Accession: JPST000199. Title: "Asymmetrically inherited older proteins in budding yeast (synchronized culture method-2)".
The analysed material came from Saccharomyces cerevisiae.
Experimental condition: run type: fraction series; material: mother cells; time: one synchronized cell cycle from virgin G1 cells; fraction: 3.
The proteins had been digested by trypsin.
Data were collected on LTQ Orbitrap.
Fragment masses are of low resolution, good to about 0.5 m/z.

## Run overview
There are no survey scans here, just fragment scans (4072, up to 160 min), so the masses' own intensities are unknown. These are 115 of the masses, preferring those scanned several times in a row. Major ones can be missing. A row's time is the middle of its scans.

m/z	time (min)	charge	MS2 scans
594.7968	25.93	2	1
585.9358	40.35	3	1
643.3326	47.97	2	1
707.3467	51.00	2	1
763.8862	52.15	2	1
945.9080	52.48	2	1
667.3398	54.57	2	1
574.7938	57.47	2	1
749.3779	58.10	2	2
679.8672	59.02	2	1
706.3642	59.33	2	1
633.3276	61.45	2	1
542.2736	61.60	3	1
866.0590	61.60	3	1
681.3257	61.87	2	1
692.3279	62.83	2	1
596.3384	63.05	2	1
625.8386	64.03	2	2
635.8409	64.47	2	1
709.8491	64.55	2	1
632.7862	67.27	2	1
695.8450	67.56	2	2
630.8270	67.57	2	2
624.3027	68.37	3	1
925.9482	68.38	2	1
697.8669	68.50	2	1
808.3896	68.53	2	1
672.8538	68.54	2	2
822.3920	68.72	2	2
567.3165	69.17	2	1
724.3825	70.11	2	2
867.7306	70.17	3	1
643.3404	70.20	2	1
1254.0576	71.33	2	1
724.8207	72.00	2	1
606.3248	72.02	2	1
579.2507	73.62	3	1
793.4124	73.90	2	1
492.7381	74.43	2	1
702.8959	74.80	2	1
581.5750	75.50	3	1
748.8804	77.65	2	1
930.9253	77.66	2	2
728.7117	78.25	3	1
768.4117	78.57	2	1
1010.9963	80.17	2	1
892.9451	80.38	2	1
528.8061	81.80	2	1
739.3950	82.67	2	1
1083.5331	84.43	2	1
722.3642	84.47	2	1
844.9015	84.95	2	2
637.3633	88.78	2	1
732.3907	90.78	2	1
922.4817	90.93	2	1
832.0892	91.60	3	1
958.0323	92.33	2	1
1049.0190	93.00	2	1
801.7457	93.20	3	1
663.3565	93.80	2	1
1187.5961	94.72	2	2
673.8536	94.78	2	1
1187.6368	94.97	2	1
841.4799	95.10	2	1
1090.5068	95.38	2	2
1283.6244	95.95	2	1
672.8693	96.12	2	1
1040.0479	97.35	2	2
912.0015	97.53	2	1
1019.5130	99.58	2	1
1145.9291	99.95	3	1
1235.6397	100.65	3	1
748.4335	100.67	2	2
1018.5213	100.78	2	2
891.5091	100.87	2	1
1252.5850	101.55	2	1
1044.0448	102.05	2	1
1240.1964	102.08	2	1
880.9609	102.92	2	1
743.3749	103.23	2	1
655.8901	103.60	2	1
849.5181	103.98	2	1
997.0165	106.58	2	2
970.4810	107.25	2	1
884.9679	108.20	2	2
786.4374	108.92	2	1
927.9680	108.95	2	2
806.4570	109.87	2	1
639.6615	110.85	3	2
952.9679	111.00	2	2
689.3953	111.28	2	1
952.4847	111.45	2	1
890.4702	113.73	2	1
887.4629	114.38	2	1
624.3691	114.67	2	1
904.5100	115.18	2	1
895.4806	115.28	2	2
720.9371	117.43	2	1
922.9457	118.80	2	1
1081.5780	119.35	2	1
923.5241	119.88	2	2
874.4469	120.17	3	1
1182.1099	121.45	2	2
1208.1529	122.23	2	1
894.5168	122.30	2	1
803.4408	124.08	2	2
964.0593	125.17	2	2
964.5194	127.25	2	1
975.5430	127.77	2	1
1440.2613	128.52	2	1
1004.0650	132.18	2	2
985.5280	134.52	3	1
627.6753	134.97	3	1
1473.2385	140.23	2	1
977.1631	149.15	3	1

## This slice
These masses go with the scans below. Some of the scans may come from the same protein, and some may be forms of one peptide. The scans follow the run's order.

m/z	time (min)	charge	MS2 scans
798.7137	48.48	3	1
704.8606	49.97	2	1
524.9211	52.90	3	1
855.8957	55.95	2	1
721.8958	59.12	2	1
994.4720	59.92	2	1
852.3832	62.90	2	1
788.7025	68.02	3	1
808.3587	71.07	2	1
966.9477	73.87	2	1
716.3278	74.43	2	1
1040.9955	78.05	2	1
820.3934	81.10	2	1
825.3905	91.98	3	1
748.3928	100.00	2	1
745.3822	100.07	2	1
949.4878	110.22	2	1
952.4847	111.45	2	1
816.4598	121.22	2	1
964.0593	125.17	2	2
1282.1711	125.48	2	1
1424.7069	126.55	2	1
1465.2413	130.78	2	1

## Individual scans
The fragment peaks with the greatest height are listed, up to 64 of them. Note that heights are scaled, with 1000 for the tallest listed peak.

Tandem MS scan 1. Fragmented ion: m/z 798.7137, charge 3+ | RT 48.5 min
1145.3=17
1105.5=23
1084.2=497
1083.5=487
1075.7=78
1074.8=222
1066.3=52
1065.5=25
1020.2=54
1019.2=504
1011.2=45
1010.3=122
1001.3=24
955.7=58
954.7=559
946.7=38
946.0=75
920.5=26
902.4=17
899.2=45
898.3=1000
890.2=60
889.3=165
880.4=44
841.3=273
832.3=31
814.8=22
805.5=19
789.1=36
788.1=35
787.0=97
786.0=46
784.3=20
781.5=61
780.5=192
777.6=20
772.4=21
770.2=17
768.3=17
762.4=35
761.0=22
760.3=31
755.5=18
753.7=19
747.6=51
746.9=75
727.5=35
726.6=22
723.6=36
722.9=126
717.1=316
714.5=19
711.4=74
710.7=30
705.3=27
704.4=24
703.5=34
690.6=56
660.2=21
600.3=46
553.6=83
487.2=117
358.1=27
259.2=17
Possible sequences: {"DIEEINSTSSNVGKDDAENTKK": "99%"}
Fragment matches: 805.5: y7, 920.5: y8, 1105.5: y10, 553.6: y10^2+, 703.5: y13^2+, 746.9: y14^2+, 841.3: y16^2+, 898.3: y17^2+, 954.7: y18^2+, 1019.2: y19^2+, 1083.5: y20^2+, 722.9: y20^3+, 358.1: b3, 487.2: b4, 600.3: b5, 889.3: y17-H2O^2+ or y17-NH3^2+, 1010.3: b19^2+ or y19-H2O^2+, 1074.8: y20-H2O^2+ or y20-NH3^2+

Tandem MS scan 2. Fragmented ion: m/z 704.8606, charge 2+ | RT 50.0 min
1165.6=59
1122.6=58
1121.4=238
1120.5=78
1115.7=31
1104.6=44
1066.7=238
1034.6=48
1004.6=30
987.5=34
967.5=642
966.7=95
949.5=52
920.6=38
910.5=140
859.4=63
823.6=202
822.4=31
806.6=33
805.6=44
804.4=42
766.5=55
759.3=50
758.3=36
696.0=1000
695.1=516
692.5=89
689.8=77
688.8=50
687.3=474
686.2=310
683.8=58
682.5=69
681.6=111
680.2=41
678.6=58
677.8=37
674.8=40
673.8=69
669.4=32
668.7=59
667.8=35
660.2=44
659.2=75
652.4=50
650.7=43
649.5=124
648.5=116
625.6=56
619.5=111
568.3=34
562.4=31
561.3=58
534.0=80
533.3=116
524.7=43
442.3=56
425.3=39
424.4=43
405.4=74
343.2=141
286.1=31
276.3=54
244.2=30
Possible sequences: {"QDVVGSGNLQETR(+6.02)": "99%"}
Fragment matches: 652.4: y5, 766.5: y6, 823.6: y7, 910.5: y8, 967.5: y9, 1066.7: y10, 534.0: y10^2+, 1165.6: y11, 244.2: b2, 343.2: b3, 442.3: b4, 805.6: y7-H2O, 949.5: y9-H2O, 568.3: b6-H2O, 696.0: precursor-H2O^2+

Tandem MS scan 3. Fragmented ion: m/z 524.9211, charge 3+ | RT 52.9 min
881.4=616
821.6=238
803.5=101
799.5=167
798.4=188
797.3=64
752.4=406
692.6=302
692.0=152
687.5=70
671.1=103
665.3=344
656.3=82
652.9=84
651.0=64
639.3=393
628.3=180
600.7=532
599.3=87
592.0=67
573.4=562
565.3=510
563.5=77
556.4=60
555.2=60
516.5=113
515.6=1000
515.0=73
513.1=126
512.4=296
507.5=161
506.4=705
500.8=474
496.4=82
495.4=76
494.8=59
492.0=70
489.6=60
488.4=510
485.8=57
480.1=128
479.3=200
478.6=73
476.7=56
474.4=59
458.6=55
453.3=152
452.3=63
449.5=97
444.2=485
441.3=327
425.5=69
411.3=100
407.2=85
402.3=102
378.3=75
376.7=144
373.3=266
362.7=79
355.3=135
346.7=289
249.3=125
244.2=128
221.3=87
Possible sequences: {"(-17.03)-QMSNEQPLMSLSPK": "55%", "other": "45%"}
Fragment matches: 244.2: y2, 500.8: y9^2+, 573.4: b5, 798.4: b7, 665.3: b12^2+, 555.2: b5-H2O, 444.2: b4 or y4, 565.3: b10^2+ or y10^2+

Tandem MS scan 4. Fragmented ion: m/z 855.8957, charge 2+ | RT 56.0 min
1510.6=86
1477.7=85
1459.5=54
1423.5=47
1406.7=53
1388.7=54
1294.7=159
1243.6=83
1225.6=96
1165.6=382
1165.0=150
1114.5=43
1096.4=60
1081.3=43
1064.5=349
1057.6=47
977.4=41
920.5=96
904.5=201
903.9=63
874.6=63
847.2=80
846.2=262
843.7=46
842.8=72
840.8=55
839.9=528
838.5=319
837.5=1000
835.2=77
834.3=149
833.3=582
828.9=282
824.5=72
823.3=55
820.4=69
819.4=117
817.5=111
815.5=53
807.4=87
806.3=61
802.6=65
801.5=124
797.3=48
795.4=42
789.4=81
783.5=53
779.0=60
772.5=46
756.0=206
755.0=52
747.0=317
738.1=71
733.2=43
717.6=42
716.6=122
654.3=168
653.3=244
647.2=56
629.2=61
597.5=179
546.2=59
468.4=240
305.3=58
Possible sequences: {"VTSEETC(+57.02)STLEYASK(+6.02)": "99%"}
Fragment matches: 716.6: y6, 817.5: y7, 904.5: y8, 1064.5: y9, 1165.6: y10, 1294.7: y11, 1510.6: y13, 756.0: y13^2+, 546.2: b5, 807.4: b7, 1406.7: y12-NH3, 747.0: y13-H2O^2+, 789.4: b7-H2O, 977.4: b9-H2O, 717.6: y6 13C

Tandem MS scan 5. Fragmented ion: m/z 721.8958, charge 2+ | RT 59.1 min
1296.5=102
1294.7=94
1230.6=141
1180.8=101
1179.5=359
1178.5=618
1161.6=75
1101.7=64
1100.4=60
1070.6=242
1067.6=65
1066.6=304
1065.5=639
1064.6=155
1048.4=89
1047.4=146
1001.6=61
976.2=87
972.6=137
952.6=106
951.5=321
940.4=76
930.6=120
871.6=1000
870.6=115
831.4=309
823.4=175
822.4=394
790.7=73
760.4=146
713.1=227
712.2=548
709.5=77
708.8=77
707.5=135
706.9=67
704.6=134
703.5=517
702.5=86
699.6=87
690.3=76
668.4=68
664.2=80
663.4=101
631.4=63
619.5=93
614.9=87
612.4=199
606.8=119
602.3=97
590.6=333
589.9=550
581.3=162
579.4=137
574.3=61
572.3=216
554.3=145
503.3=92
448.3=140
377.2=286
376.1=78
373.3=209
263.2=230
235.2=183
Possible sequences: {"VIEETPAPNLPEK(+6.02)": "99%"}
Fragment matches: 703.5: y6, 871.6: y8, 972.6: y9, 1101.7: y10, 1230.6: y11, 572.3: b5, 951.5: b9, 1064.6: b10, 1161.6: b11, 554.3: b5-H2O, 704.6: y6 13C, 952.6: b9 13C

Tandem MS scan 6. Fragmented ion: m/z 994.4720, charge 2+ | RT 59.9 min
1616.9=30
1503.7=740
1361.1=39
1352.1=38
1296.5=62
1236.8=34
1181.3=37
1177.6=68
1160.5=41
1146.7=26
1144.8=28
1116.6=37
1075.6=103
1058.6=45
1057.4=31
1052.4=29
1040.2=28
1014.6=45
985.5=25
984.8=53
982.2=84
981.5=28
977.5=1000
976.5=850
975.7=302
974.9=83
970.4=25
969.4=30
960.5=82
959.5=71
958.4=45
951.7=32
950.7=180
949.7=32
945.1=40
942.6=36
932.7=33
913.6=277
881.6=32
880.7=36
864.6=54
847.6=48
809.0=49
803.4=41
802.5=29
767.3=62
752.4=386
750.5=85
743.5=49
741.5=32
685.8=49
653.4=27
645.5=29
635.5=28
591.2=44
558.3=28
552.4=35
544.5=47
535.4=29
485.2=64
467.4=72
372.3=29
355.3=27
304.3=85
Possible sequences: {"QNEIPGGDYTPGNSPSVQK": "90%"}
Fragment matches: 558.3: y5, 645.5: y6, 913.6: y9, 1014.6: y10, 1177.6: y11, 1503.7: y15, 752.4: y15^2+, 1616.9: y16, 809.0: y16^2+, 372.3: b3, 485.2: b4, 1075.6: b10, 741.5: y7-H2O, 355.3: b3-NH3, 467.4: b4-H2O, 1057.4: b10-H2O, 1058.6: b10-NH3, 985.5: precursor-H2O^2+

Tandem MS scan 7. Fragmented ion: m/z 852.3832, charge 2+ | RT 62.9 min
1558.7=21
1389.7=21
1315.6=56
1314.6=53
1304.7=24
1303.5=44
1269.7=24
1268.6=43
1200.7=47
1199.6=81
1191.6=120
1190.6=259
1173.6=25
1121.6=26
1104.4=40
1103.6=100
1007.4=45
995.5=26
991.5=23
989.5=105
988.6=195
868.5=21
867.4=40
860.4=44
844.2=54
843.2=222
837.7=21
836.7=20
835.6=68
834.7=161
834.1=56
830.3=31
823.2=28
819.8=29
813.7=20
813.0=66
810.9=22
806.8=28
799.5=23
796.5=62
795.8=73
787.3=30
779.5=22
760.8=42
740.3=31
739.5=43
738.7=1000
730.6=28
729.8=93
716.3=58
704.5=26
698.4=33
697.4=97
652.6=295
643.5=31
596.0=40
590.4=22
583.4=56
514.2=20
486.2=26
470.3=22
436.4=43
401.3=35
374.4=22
Possible sequences: {"IDGDISDKYNFC(+57.02)EK": "99%"}
Fragment matches: 436.4: y3, 697.4: y5, 860.4: y6, 988.6: y7, 1103.6: y8, 1190.6: y9, 596.0: y9^2+, 652.6: y10^2+, 738.7: y12^2+, 401.3: b4, 514.2: b5, 716.3: b7, 1007.4: b9, 1121.6: b10, 1268.6: b11, 1173.6: y9-NH3, 843.2: precursor-H2O^2+, 1191.6: y9 13C, 1269.7: b11 13C

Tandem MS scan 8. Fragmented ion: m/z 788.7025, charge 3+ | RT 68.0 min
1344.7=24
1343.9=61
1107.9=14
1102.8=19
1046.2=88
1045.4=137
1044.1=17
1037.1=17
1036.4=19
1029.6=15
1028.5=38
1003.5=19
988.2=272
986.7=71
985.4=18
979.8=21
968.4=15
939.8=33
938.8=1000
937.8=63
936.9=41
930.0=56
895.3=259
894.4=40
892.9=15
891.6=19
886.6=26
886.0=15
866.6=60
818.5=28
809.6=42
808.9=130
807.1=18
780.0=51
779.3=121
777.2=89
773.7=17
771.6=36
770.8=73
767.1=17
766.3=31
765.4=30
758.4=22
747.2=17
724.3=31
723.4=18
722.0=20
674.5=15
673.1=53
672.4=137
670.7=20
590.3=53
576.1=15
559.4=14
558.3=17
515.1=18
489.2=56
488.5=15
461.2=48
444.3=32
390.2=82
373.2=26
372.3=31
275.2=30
Possible sequences: {"C(+57.02)NDVSGDSSVPVLHC(+57.02)NEVIEK(+6.02)": "99%"}
Fragment matches: 1343.9: y11, 672.4: y11^2+, 765.4: y13^2+, 808.9: y14^2+, 866.6: y15^2+, 895.3: y16^2+, 938.8: y17^2+, 988.2: y18^2+, 1045.4: y19^2+, 275.2: b2, 390.2: b3, 489.2: b4, 372.3: b3-H2O, 894.4: a9

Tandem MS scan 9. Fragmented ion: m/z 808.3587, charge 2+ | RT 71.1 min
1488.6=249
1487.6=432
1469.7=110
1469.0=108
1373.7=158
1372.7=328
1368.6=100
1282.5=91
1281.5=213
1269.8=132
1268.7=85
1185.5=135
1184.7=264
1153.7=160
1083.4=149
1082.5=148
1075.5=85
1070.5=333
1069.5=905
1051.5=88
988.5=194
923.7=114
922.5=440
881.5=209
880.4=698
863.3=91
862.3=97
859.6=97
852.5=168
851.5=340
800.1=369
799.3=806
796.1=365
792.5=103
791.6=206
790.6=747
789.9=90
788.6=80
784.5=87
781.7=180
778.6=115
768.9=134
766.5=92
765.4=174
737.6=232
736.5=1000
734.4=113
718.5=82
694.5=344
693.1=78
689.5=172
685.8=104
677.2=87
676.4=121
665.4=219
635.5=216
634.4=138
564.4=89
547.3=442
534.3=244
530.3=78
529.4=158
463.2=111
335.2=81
Possible sequences: {"KDGMDFADAMAQSTK": "99%"}
Fragment matches: 335.2: y3, 463.2: y4, 534.3: y5, 665.4: y6, 736.5: y7, 851.5: y8, 922.5: y9, 1069.5: y10, 1184.7: y11, 1372.7: y13, 1487.6: y14, 547.3: b5, 694.5: b6, 765.4: b7, 880.4: b8, 1082.5: b10, 1153.7: b11, 1281.5: b12, 1368.6: b13, 1469.7: b14, 718.5: y7-H2O, 1051.5: y10-H2O, 529.4: b5-H2O, 676.4: b6-H2O, 862.3: b8-H2O, 799.3: precursor-H2O^2+, 737.6: y7 13C, 766.5: b7 13C, 852.5: y8 13C, 881.5: b8 13C, 1070.5: y10 13C, 1185.5: y11 13C, 1282.5: b12 13C, 1373.7: y13 13C, 1488.6: y14 13C

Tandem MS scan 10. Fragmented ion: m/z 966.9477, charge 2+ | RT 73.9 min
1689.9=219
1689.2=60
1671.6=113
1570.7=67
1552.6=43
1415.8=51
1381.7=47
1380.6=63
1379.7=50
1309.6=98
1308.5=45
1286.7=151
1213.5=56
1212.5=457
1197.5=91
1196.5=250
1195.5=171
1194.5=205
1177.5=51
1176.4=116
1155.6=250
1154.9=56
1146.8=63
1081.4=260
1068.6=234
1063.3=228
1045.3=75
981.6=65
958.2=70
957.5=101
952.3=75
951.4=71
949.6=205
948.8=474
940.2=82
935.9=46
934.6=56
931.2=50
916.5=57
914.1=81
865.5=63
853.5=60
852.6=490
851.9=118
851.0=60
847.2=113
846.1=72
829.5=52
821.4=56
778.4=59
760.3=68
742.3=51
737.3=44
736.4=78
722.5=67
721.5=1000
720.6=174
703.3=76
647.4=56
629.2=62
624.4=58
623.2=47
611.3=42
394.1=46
Possible sequences: {"EITSSEMSSEMPSSSLPK(+6.02)": "99%"}
Fragment matches: 624.4: y6, 721.5: y7, 852.6: y8, 981.6: y9, 1068.6: y10, 1155.6: y11, 1286.7: y12, 1415.8: y13, 846.1: y16^2+, 647.4: b6, 778.4: b7, 865.5: b8, 1081.4: b10, 1212.5: b11, 1309.6: b12, 1570.7: b15, 629.2: b6-H2O, 760.3: b7-H2O, 934.6: b9-H2O, 1194.5: b11-H2O, 1552.6: b15-H2O, 722.5: y7 13C, 853.5: y8 13C, 1195.5: b11-H2O 13C, 1213.5: b11 13C

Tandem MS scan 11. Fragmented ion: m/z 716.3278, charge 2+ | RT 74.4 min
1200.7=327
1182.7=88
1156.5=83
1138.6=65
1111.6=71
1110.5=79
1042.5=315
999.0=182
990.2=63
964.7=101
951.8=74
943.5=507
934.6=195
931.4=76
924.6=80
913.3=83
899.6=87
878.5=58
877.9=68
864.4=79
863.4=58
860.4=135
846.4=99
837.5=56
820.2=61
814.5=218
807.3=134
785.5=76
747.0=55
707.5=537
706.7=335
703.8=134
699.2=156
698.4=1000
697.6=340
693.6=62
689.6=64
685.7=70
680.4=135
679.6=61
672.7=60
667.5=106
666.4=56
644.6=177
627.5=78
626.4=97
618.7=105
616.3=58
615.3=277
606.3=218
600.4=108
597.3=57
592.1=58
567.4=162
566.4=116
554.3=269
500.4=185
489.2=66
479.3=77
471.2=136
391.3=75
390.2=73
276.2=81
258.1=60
Possible sequences: {"C(+57.02)AGTVEFIYDEK": "99%"}
Fragment matches: 276.2: y2, 391.3: y3, 554.3: y4, 667.5: y5, 814.5: y6, 943.5: y7, 1042.5: y8, 1200.7: y10, 390.2: b4, 489.2: b5, 878.5: b8, 1156.5: b10, 1182.7: y10-H2O, 471.2: b5-H2O, 1138.6: b10-H2O, 707.5: precursor-H2O^2+

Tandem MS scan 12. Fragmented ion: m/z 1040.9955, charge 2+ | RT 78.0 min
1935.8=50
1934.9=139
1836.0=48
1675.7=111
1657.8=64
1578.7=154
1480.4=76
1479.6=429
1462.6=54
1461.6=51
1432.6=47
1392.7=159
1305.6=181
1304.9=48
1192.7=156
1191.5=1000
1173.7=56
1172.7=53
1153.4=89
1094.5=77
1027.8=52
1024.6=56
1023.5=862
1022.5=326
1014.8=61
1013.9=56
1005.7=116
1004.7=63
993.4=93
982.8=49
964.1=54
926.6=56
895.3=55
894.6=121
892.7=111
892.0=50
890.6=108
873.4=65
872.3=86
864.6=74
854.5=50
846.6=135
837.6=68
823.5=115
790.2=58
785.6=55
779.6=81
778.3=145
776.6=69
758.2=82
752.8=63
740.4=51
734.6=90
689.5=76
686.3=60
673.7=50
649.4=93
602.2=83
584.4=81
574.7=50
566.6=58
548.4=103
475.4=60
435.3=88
Possible sequences: {"ELFIVSSNPTTNENEC(+57.02)VK": "99%"}
Fragment matches: 649.4: y5, 778.3: y6, 993.4: y8, 1094.5: y9, 1191.5: y10, 1305.6: y11, 1392.7: y12, 1479.6: y13, 740.4: y13^2+, 1578.7: y14, 846.6: y15^2+, 602.2: b5, 689.5: b6, 776.6: b7, 890.6: b8, 1432.6: b13, 1675.7: b15, 1461.6: y13-H2O, 1462.6: y13-NH3, 837.6: y15-H2O^2+, 584.4: b5-H2O, 872.3: b8-H2O, 1657.8: b15-H2O, 475.4: a4, 1934.9: b17 or y17-NH3, 1480.4: y13 13C

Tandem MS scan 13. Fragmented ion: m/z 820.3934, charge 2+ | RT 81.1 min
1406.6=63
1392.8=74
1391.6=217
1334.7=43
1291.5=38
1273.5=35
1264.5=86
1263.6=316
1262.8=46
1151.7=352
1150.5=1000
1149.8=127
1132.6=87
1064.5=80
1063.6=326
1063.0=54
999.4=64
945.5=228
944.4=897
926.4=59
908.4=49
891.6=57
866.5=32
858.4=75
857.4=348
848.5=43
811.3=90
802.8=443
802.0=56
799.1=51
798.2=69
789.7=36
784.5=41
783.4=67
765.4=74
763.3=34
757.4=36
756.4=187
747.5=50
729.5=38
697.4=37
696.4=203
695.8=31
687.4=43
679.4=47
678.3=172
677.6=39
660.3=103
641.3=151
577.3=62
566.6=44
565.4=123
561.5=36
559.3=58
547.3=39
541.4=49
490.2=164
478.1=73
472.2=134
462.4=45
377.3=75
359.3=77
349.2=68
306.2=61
Possible sequences: {"TFGAISLSTDYEDSK(+6.02)": "80%", "other": "20%"}
Fragment matches: 1063.6: y9, 1150.5: y10, 1263.6: y11, 1334.7: y12, 1391.6: y13, 696.4: y13^2+, 306.2: b3, 377.3: b4, 490.2: b5, 577.3: b6, 1132.6: y10-H2O, 359.3: b4-H2O, 472.2: b5-H2O, 559.3: b6-H2O, 349.2: a4, 462.4: a5, 811.3: precursor-H2O^2+, 1064.5: y9 13C, 1151.7: y10 13C, 1264.5: y11 13C

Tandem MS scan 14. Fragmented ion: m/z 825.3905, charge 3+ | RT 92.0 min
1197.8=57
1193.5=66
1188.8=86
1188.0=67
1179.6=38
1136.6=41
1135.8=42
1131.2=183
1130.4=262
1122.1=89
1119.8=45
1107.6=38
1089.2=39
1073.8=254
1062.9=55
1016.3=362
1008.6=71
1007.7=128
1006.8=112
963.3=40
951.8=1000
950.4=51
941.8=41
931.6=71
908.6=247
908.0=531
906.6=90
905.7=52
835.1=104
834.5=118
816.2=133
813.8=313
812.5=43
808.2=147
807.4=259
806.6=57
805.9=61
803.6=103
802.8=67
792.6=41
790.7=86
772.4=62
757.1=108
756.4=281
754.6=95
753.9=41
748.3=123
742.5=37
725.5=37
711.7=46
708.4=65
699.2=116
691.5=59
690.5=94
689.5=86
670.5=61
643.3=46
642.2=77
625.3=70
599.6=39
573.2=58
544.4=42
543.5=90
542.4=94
Possible sequences: {"VDNDESFGVNAEFLNFHEAVSK(+6.02)": "99%"}
Fragment matches: 1197.8: y10, 699.2: y12^2+, 756.4: y13^2+, 834.5: y15^2+, 908.0: y16^2+, 951.8: y17^2+, 1016.3: y18^2+, 1073.8: y19^2+, 573.2: b5, 807.4: b7, 963.3: b9, 690.5: y12-H2O^2+, 1130.4: y20^2+ or b11-H2O

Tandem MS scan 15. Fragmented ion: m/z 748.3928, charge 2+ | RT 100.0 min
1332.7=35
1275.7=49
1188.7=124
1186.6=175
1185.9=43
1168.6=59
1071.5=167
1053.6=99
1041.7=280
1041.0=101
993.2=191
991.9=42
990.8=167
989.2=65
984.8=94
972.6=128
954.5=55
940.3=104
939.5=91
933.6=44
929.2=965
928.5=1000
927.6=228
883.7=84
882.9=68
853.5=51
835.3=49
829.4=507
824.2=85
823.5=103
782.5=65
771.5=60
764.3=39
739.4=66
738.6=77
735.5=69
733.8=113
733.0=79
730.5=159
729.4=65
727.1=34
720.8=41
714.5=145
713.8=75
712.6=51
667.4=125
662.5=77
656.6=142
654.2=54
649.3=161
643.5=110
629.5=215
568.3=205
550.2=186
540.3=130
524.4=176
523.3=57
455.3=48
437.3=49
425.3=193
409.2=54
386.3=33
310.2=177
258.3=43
Possible sequences: {"YGSFIVDALVDYK(+6.02)": "99%"}
Fragment matches: 643.5: y5, 714.5: y6, 829.4: y7, 928.5: y8, 1041.7: y9, 1188.7: y10, 1275.7: y11, 1332.7: y12, 455.3: b4, 568.3: b5, 667.4: b6, 782.5: b7, 853.5: b8, 629.5: y11-H2O^2+, 437.3: b4-H2O, 550.2: b5-H2O, 649.3: b6-H2O, 540.3: a5

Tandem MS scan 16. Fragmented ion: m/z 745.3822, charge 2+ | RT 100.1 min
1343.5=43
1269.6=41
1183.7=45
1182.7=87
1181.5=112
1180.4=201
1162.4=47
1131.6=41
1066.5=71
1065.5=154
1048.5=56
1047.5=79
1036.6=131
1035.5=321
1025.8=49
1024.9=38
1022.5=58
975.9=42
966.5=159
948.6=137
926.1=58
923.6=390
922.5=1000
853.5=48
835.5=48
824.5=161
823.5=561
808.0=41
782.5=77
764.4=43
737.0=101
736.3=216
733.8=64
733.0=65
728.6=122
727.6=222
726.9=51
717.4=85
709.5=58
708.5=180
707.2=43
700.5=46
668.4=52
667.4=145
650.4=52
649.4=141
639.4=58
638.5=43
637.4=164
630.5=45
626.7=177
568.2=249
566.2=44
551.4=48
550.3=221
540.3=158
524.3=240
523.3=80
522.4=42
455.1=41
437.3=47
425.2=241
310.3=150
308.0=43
Relative to scan 15, the neutral mass is about 6.02 Da lighter. Shared peaks include scan 15's b4, b5, b6, b7 and b8. Shifted by that mass: that scan's y5 to 637.4, y6 to 708.5, y7 to 823.5, y8 to 922.5, y9 to 1035.5.
Possible sequences: {"YGSFIVDALVDYK": "99%"}
Fragment matches: 310.3: y2, 425.2: y3, 524.3: y4, 637.4: y5, 708.5: y6, 823.5: y7, 922.5: y8, 1035.5: y9, 308.0: b3, 455.1: b4, 568.2: b5, 667.4: b6, 782.5: b7, 853.5: b8, 966.5: b9, 1065.5: b10, 437.3: b4-H2O, 550.3: b5-H2O, 649.4: b6-H2O, 764.4: b7-H2O, 835.5: b8-H2O, 1047.5: b10-H2O, 540.3: a5, 639.4: a6, 736.3: precursor-H2O^2+, 551.4: b5-H2O 13C, 638.5: y5 13C, 650.4: b6-H2O 13C, 668.4: b6 13C, 709.5: y6 13C, 824.5: y7 13C, 923.6: y8 13C, 1036.6: y9 13C, 1048.5: b10-H2O 13C, 1066.5: b10 13C

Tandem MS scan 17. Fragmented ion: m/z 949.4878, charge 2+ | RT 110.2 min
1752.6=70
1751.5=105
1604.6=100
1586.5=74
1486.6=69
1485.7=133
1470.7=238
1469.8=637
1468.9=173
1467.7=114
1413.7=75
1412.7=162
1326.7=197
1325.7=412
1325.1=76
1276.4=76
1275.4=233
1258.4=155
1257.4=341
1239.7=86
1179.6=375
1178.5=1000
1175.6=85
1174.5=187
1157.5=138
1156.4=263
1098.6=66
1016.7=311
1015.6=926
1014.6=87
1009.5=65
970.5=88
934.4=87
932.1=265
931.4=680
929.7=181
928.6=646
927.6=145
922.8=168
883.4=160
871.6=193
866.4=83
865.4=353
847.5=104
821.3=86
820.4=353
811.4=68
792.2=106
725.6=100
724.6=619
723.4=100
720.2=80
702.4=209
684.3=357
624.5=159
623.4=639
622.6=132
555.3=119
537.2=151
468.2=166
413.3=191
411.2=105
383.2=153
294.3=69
Possible sequences: {"EEGIGSFYSGFTPILFK(+6.02)": "99%"}
Fragment matches: 413.3: y3, 623.4: y5, 724.6: y6, 871.6: y7, 928.6: y8, 1015.6: y9, 1178.5: y10, 1325.7: y11, 1412.7: y12, 1469.8: y13, 792.2: y14^2+, 820.4: y15^2+, 720.2: b7, 883.4: b8, 970.5: b9, 1174.5: b11, 1275.4: b12, 1485.7: b14, 811.4: y15-H2O^2+, 411.2: b4-H2O, 468.2: b5-H2O, 555.3: b6-H2O, 702.4: b7-H2O, 865.4: b8-H2O, 1009.5: b10-H2O, 1156.4: b11-H2O, 1467.7: b14-H2O, 624.5: y5 13C, 725.6: y6 13C, 866.4: b8-H2O 13C, 929.7: y8 13C, 1016.7: y9 13C, 1157.5: b11-H2O 13C, 1175.6: b11 13C, 1179.6: y10 13C, 1276.4: b12 13C, 1326.7: y11 13C, 1413.7: y12 13C, 1470.7: y13 13C, 1486.6: b14 13C

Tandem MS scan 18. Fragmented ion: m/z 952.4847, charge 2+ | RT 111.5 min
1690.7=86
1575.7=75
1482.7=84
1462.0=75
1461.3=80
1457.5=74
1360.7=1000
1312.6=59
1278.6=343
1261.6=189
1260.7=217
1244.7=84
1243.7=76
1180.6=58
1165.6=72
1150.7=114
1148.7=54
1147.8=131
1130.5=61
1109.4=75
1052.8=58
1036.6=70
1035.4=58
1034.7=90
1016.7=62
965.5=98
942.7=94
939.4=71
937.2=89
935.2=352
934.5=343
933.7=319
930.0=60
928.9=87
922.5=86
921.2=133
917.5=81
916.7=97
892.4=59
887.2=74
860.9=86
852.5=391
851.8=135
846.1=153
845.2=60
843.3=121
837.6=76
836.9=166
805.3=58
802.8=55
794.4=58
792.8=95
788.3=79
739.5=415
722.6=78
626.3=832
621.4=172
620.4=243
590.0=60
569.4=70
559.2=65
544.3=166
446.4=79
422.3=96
Possible sequences: {"NVDNTPLNALLLGFC(+57.02)DK": "99%"}
Fragment matches: 422.3: y3, 569.4: y4, 626.3: y5, 739.5: y6, 852.5: y7, 965.5: y8, 1036.6: y9, 1150.7: y10, 1360.7: y12, 1462.0: y13, 1575.7: y14, 1690.7: y15, 846.1: y15^2+, 544.3: b5, 939.4: b9, 1052.8: b10, 1165.6: b11, 1278.6: b12, 1482.7: b14, 922.5: b9-NH3, 1034.7: b10-H2O, 1035.4: b10-NH3, 1147.8: b11-H2O, 1260.7: b12-H2O, 1261.6: b12-H2O 13C

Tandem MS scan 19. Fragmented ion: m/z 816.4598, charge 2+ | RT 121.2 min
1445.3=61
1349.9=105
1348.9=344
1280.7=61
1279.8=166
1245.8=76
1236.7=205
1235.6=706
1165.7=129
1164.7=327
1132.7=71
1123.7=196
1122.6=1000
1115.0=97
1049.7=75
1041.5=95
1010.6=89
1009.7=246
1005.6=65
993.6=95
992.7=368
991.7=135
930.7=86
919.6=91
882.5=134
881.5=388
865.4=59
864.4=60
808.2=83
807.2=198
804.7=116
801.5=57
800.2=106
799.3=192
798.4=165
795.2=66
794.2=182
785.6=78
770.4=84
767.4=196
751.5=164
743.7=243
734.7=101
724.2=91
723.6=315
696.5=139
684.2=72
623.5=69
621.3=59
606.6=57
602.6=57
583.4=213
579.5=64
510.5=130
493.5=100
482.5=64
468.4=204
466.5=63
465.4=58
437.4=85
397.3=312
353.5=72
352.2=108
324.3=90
Possible sequences: {"WPIIIQNAIDDLSK(+6.02)": "99%"}
Fragment matches: 353.5: y3, 468.4: y4, 583.4: y5, 696.5: y6, 767.4: y7, 881.5: y8, 1009.7: y9, 1122.6: y10, 1235.6: y11, 1348.9: y12, 397.3: b3, 510.5: b4, 623.5: b5, 751.5: b6, 1049.7: b9, 1164.7: b10, 1279.8: b11, 919.6: b8-NH3, 482.5: a4, 723.6: y13^2+ or a6, 882.5: y8 13C, 1010.6: y9 13C, 1123.7: y10 13C, 1165.7: b10 13C, 1236.7: y11 13C, 1280.7: b11 13C, 1349.9: y12 13C

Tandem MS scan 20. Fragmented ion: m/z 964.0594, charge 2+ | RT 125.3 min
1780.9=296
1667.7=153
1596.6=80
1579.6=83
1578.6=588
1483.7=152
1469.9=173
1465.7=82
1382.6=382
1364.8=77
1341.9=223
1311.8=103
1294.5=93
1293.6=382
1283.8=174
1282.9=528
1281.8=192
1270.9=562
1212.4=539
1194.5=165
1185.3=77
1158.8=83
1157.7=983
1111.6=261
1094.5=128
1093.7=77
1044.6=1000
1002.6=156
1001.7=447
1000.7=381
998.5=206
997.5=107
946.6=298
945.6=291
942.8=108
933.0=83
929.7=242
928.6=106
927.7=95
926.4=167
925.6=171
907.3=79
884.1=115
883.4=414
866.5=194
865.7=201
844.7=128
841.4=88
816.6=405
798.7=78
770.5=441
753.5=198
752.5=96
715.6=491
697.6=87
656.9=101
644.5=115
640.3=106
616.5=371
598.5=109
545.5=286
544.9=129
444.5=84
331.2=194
Possible sequences: {"NLTEQAIIDLTVATIAIK": "99%"}
Fragment matches: 331.2: y3, 444.5: y4, 545.5: y5, 616.5: y6, 715.6: y7, 816.6: y8, 929.7: y9, 1044.6: y10, 1157.7: y11, 1270.9: y12, 1341.9: y13, 1469.9: y14, 907.3: y17^2+, 770.5: b7, 883.4: b8, 998.5: b9, 1111.6: b10, 1212.4: b11, 1311.8: b12, 1382.6: b13, 1483.7: b14, 1667.7: b16, 1780.9: b17, 598.5: y6-H2O, 697.6: y7-H2O, 798.7: y8-H2O, 640.3: b6-NH3, 752.5: b7-H2O, 753.5: b7-NH3, 865.7: b8-H2O, 1093.7: b10-H2O, 1094.5: b10-NH3, 1364.8: b13-H2O, 1158.8: y11 13C

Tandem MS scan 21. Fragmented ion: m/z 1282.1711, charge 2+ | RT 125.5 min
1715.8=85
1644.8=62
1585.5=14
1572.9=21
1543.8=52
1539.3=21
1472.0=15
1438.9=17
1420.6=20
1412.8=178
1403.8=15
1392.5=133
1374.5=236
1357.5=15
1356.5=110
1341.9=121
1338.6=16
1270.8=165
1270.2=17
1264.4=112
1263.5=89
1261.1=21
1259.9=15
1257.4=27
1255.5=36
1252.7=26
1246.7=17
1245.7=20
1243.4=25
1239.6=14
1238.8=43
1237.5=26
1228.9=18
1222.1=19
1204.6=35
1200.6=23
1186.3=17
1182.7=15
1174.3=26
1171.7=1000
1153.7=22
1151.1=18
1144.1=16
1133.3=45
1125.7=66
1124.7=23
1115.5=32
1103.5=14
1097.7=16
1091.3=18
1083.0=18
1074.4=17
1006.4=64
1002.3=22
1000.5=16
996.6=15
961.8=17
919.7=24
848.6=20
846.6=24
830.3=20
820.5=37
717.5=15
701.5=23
Possible sequences: {"LSSSLC(+57.02)TVATMAAVPLDSLSADILK": "90%"}
Fragment matches: 846.6: y8, 1171.7: y11, 1270.8: y12, 1341.9: y13, 1412.8: y14, 1543.8: y15, 1644.8: y16, 1715.8: y17, 1392.5: b14, 1153.7: y11-H2O, 1252.7: y12-H2O, 1002.3: b10-H2O, 1133.3: b11-H2O, 1204.6: b12-H2O, 1374.5: b14-H2O, 820.5: a8

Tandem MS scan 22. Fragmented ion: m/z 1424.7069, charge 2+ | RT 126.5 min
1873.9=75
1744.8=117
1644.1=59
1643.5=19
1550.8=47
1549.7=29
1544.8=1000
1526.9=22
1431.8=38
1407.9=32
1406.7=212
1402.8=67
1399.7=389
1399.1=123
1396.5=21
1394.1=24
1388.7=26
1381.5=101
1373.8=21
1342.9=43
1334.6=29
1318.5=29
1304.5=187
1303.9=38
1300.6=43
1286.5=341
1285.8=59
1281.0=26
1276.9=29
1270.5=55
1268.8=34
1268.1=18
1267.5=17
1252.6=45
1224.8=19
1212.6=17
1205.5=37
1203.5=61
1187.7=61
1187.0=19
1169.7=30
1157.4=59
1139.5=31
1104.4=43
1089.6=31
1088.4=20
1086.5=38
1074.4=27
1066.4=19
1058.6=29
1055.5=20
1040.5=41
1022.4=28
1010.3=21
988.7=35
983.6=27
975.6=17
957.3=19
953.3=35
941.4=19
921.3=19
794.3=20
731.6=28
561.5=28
Possible sequences: {"FVTEFFGFETVLPMNTGAEAVETALK": "90%"}
Fragment matches: 1089.6: y11, 1203.5: y12, 1334.6: y13, 1431.8: y14, 1544.8: y15, 1744.8: y17, 1873.9: y18, 1104.4: b9, 1205.5: b10, 1304.5: b11, 957.3: b8-H2O, 1086.5: b9-H2O, 1286.5: b11-H2O, 1399.7: b12-H2O

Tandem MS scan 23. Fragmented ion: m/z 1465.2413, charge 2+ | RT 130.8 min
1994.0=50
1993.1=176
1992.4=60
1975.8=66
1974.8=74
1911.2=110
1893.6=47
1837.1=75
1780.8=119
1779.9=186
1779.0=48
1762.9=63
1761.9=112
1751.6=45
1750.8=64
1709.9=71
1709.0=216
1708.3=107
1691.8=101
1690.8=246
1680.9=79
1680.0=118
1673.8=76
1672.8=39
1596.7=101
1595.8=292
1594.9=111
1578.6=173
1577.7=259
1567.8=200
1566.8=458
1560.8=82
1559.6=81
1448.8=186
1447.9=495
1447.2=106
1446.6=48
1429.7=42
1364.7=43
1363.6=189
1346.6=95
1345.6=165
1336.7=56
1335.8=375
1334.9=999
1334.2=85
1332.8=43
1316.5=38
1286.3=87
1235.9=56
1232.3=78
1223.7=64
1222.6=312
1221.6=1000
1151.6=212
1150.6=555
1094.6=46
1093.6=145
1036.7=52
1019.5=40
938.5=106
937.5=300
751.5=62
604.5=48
Possible sequences: {"NMITGTSQADC(+57.02)AILIIAGGVGEFEAGISK(+6.02)": "40%", "other": "60%"}
Fragment matches: 1566.8: y16, 1680.0: y17, 1911.2: y19, 1235.9: y25^2+, 1286.3: y26^2+, 1019.5: b10, 1363.6: b13, 1232.3: b12-H2O, 1345.6: b13-H2O, 1364.7: b13 13C, 1567.8: y16 13C, 1680.9: y17 13C

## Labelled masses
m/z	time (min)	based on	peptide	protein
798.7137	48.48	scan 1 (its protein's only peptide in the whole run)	DIEEINSTSSNVGKDDAENTKK	BUG1 (rests on one peptide)
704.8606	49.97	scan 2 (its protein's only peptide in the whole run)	QDVVGSGNLQETR(+6.02)	CWC15 (rests on one peptide)
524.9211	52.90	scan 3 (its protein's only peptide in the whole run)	(-17.03)-QMSNEQPLMSLSPK (uncertain)	RSF2, if the peptide is right (rests on one peptide)
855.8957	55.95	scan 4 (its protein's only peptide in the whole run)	VTSEETC(+57.02)STLEYASK(+6.02)	CIN8 (rests on one peptide)
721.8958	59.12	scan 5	VIEETPAPNLPEK(+6.02)	DUR1,2
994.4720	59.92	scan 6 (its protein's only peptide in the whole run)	QNEIPGGDYTPGNSPSVQK	CHS6 (rests on one peptide)
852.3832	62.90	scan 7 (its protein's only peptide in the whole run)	IDGDISDKYNFC(+57.02)EK	HEL2 (rests on one peptide)
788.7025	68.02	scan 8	C(+57.02)NDVSGDSSVPVLHC(+57.02)NEVIEK(+6.02)	UTP8
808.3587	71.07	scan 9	KDGMDFADAMAQSTK	SRV2
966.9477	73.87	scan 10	EITSSEMSSEMPSSSLPK(+6.02)	SPA2
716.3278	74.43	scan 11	C(+57.02)AGTVEFIYDEK	DUR1,2
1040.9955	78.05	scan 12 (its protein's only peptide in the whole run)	ELFIVSSNPTTNENEC(+57.02)VK	LOS1 (rests on one peptide)
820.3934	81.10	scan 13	TFGAISLSTDYEDSK(+6.02) (uncertain)	CAR2, if the peptide is right
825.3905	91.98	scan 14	VDNDESFGVNAEFLNFHEAVSK(+6.02)	YMR315W
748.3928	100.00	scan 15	YGSFIVDALVDYK(+6.02)	ACC1 (or a close relative)
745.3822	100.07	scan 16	YGSFIVDALVDYK	ACC1 (or a close relative)
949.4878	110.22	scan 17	EEGIGSFYSGFTPILFK(+6.02)	MIR1
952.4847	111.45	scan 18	NVDNTPLNALLLGFC(+57.02)DK	MSC6
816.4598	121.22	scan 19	WPIIIQNAIDDLSK(+6.02)	YMR027W
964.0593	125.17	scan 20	NLTEQAIIDLTVATIAIK	ADE17
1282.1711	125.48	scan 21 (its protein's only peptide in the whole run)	LSSSLC(+57.02)TVATMAAVPLDSLSADILK	NMA111 (rests on one peptide)
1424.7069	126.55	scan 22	FVTEFFGFETVLPMNTGAEAVETALK	CAR2
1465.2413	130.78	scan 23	NMITGTSQADC(+57.02)AILIIAGGVGEFEAGISK(+6.02) (only a guess)	TEF1, if the peptide is right

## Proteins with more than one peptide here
- Scans 5 and 11: 2 peptides of Urea amidolyase (DUR1,2, P32528). These scans cover residues 868-880 and 900-911 of its 1835 residues.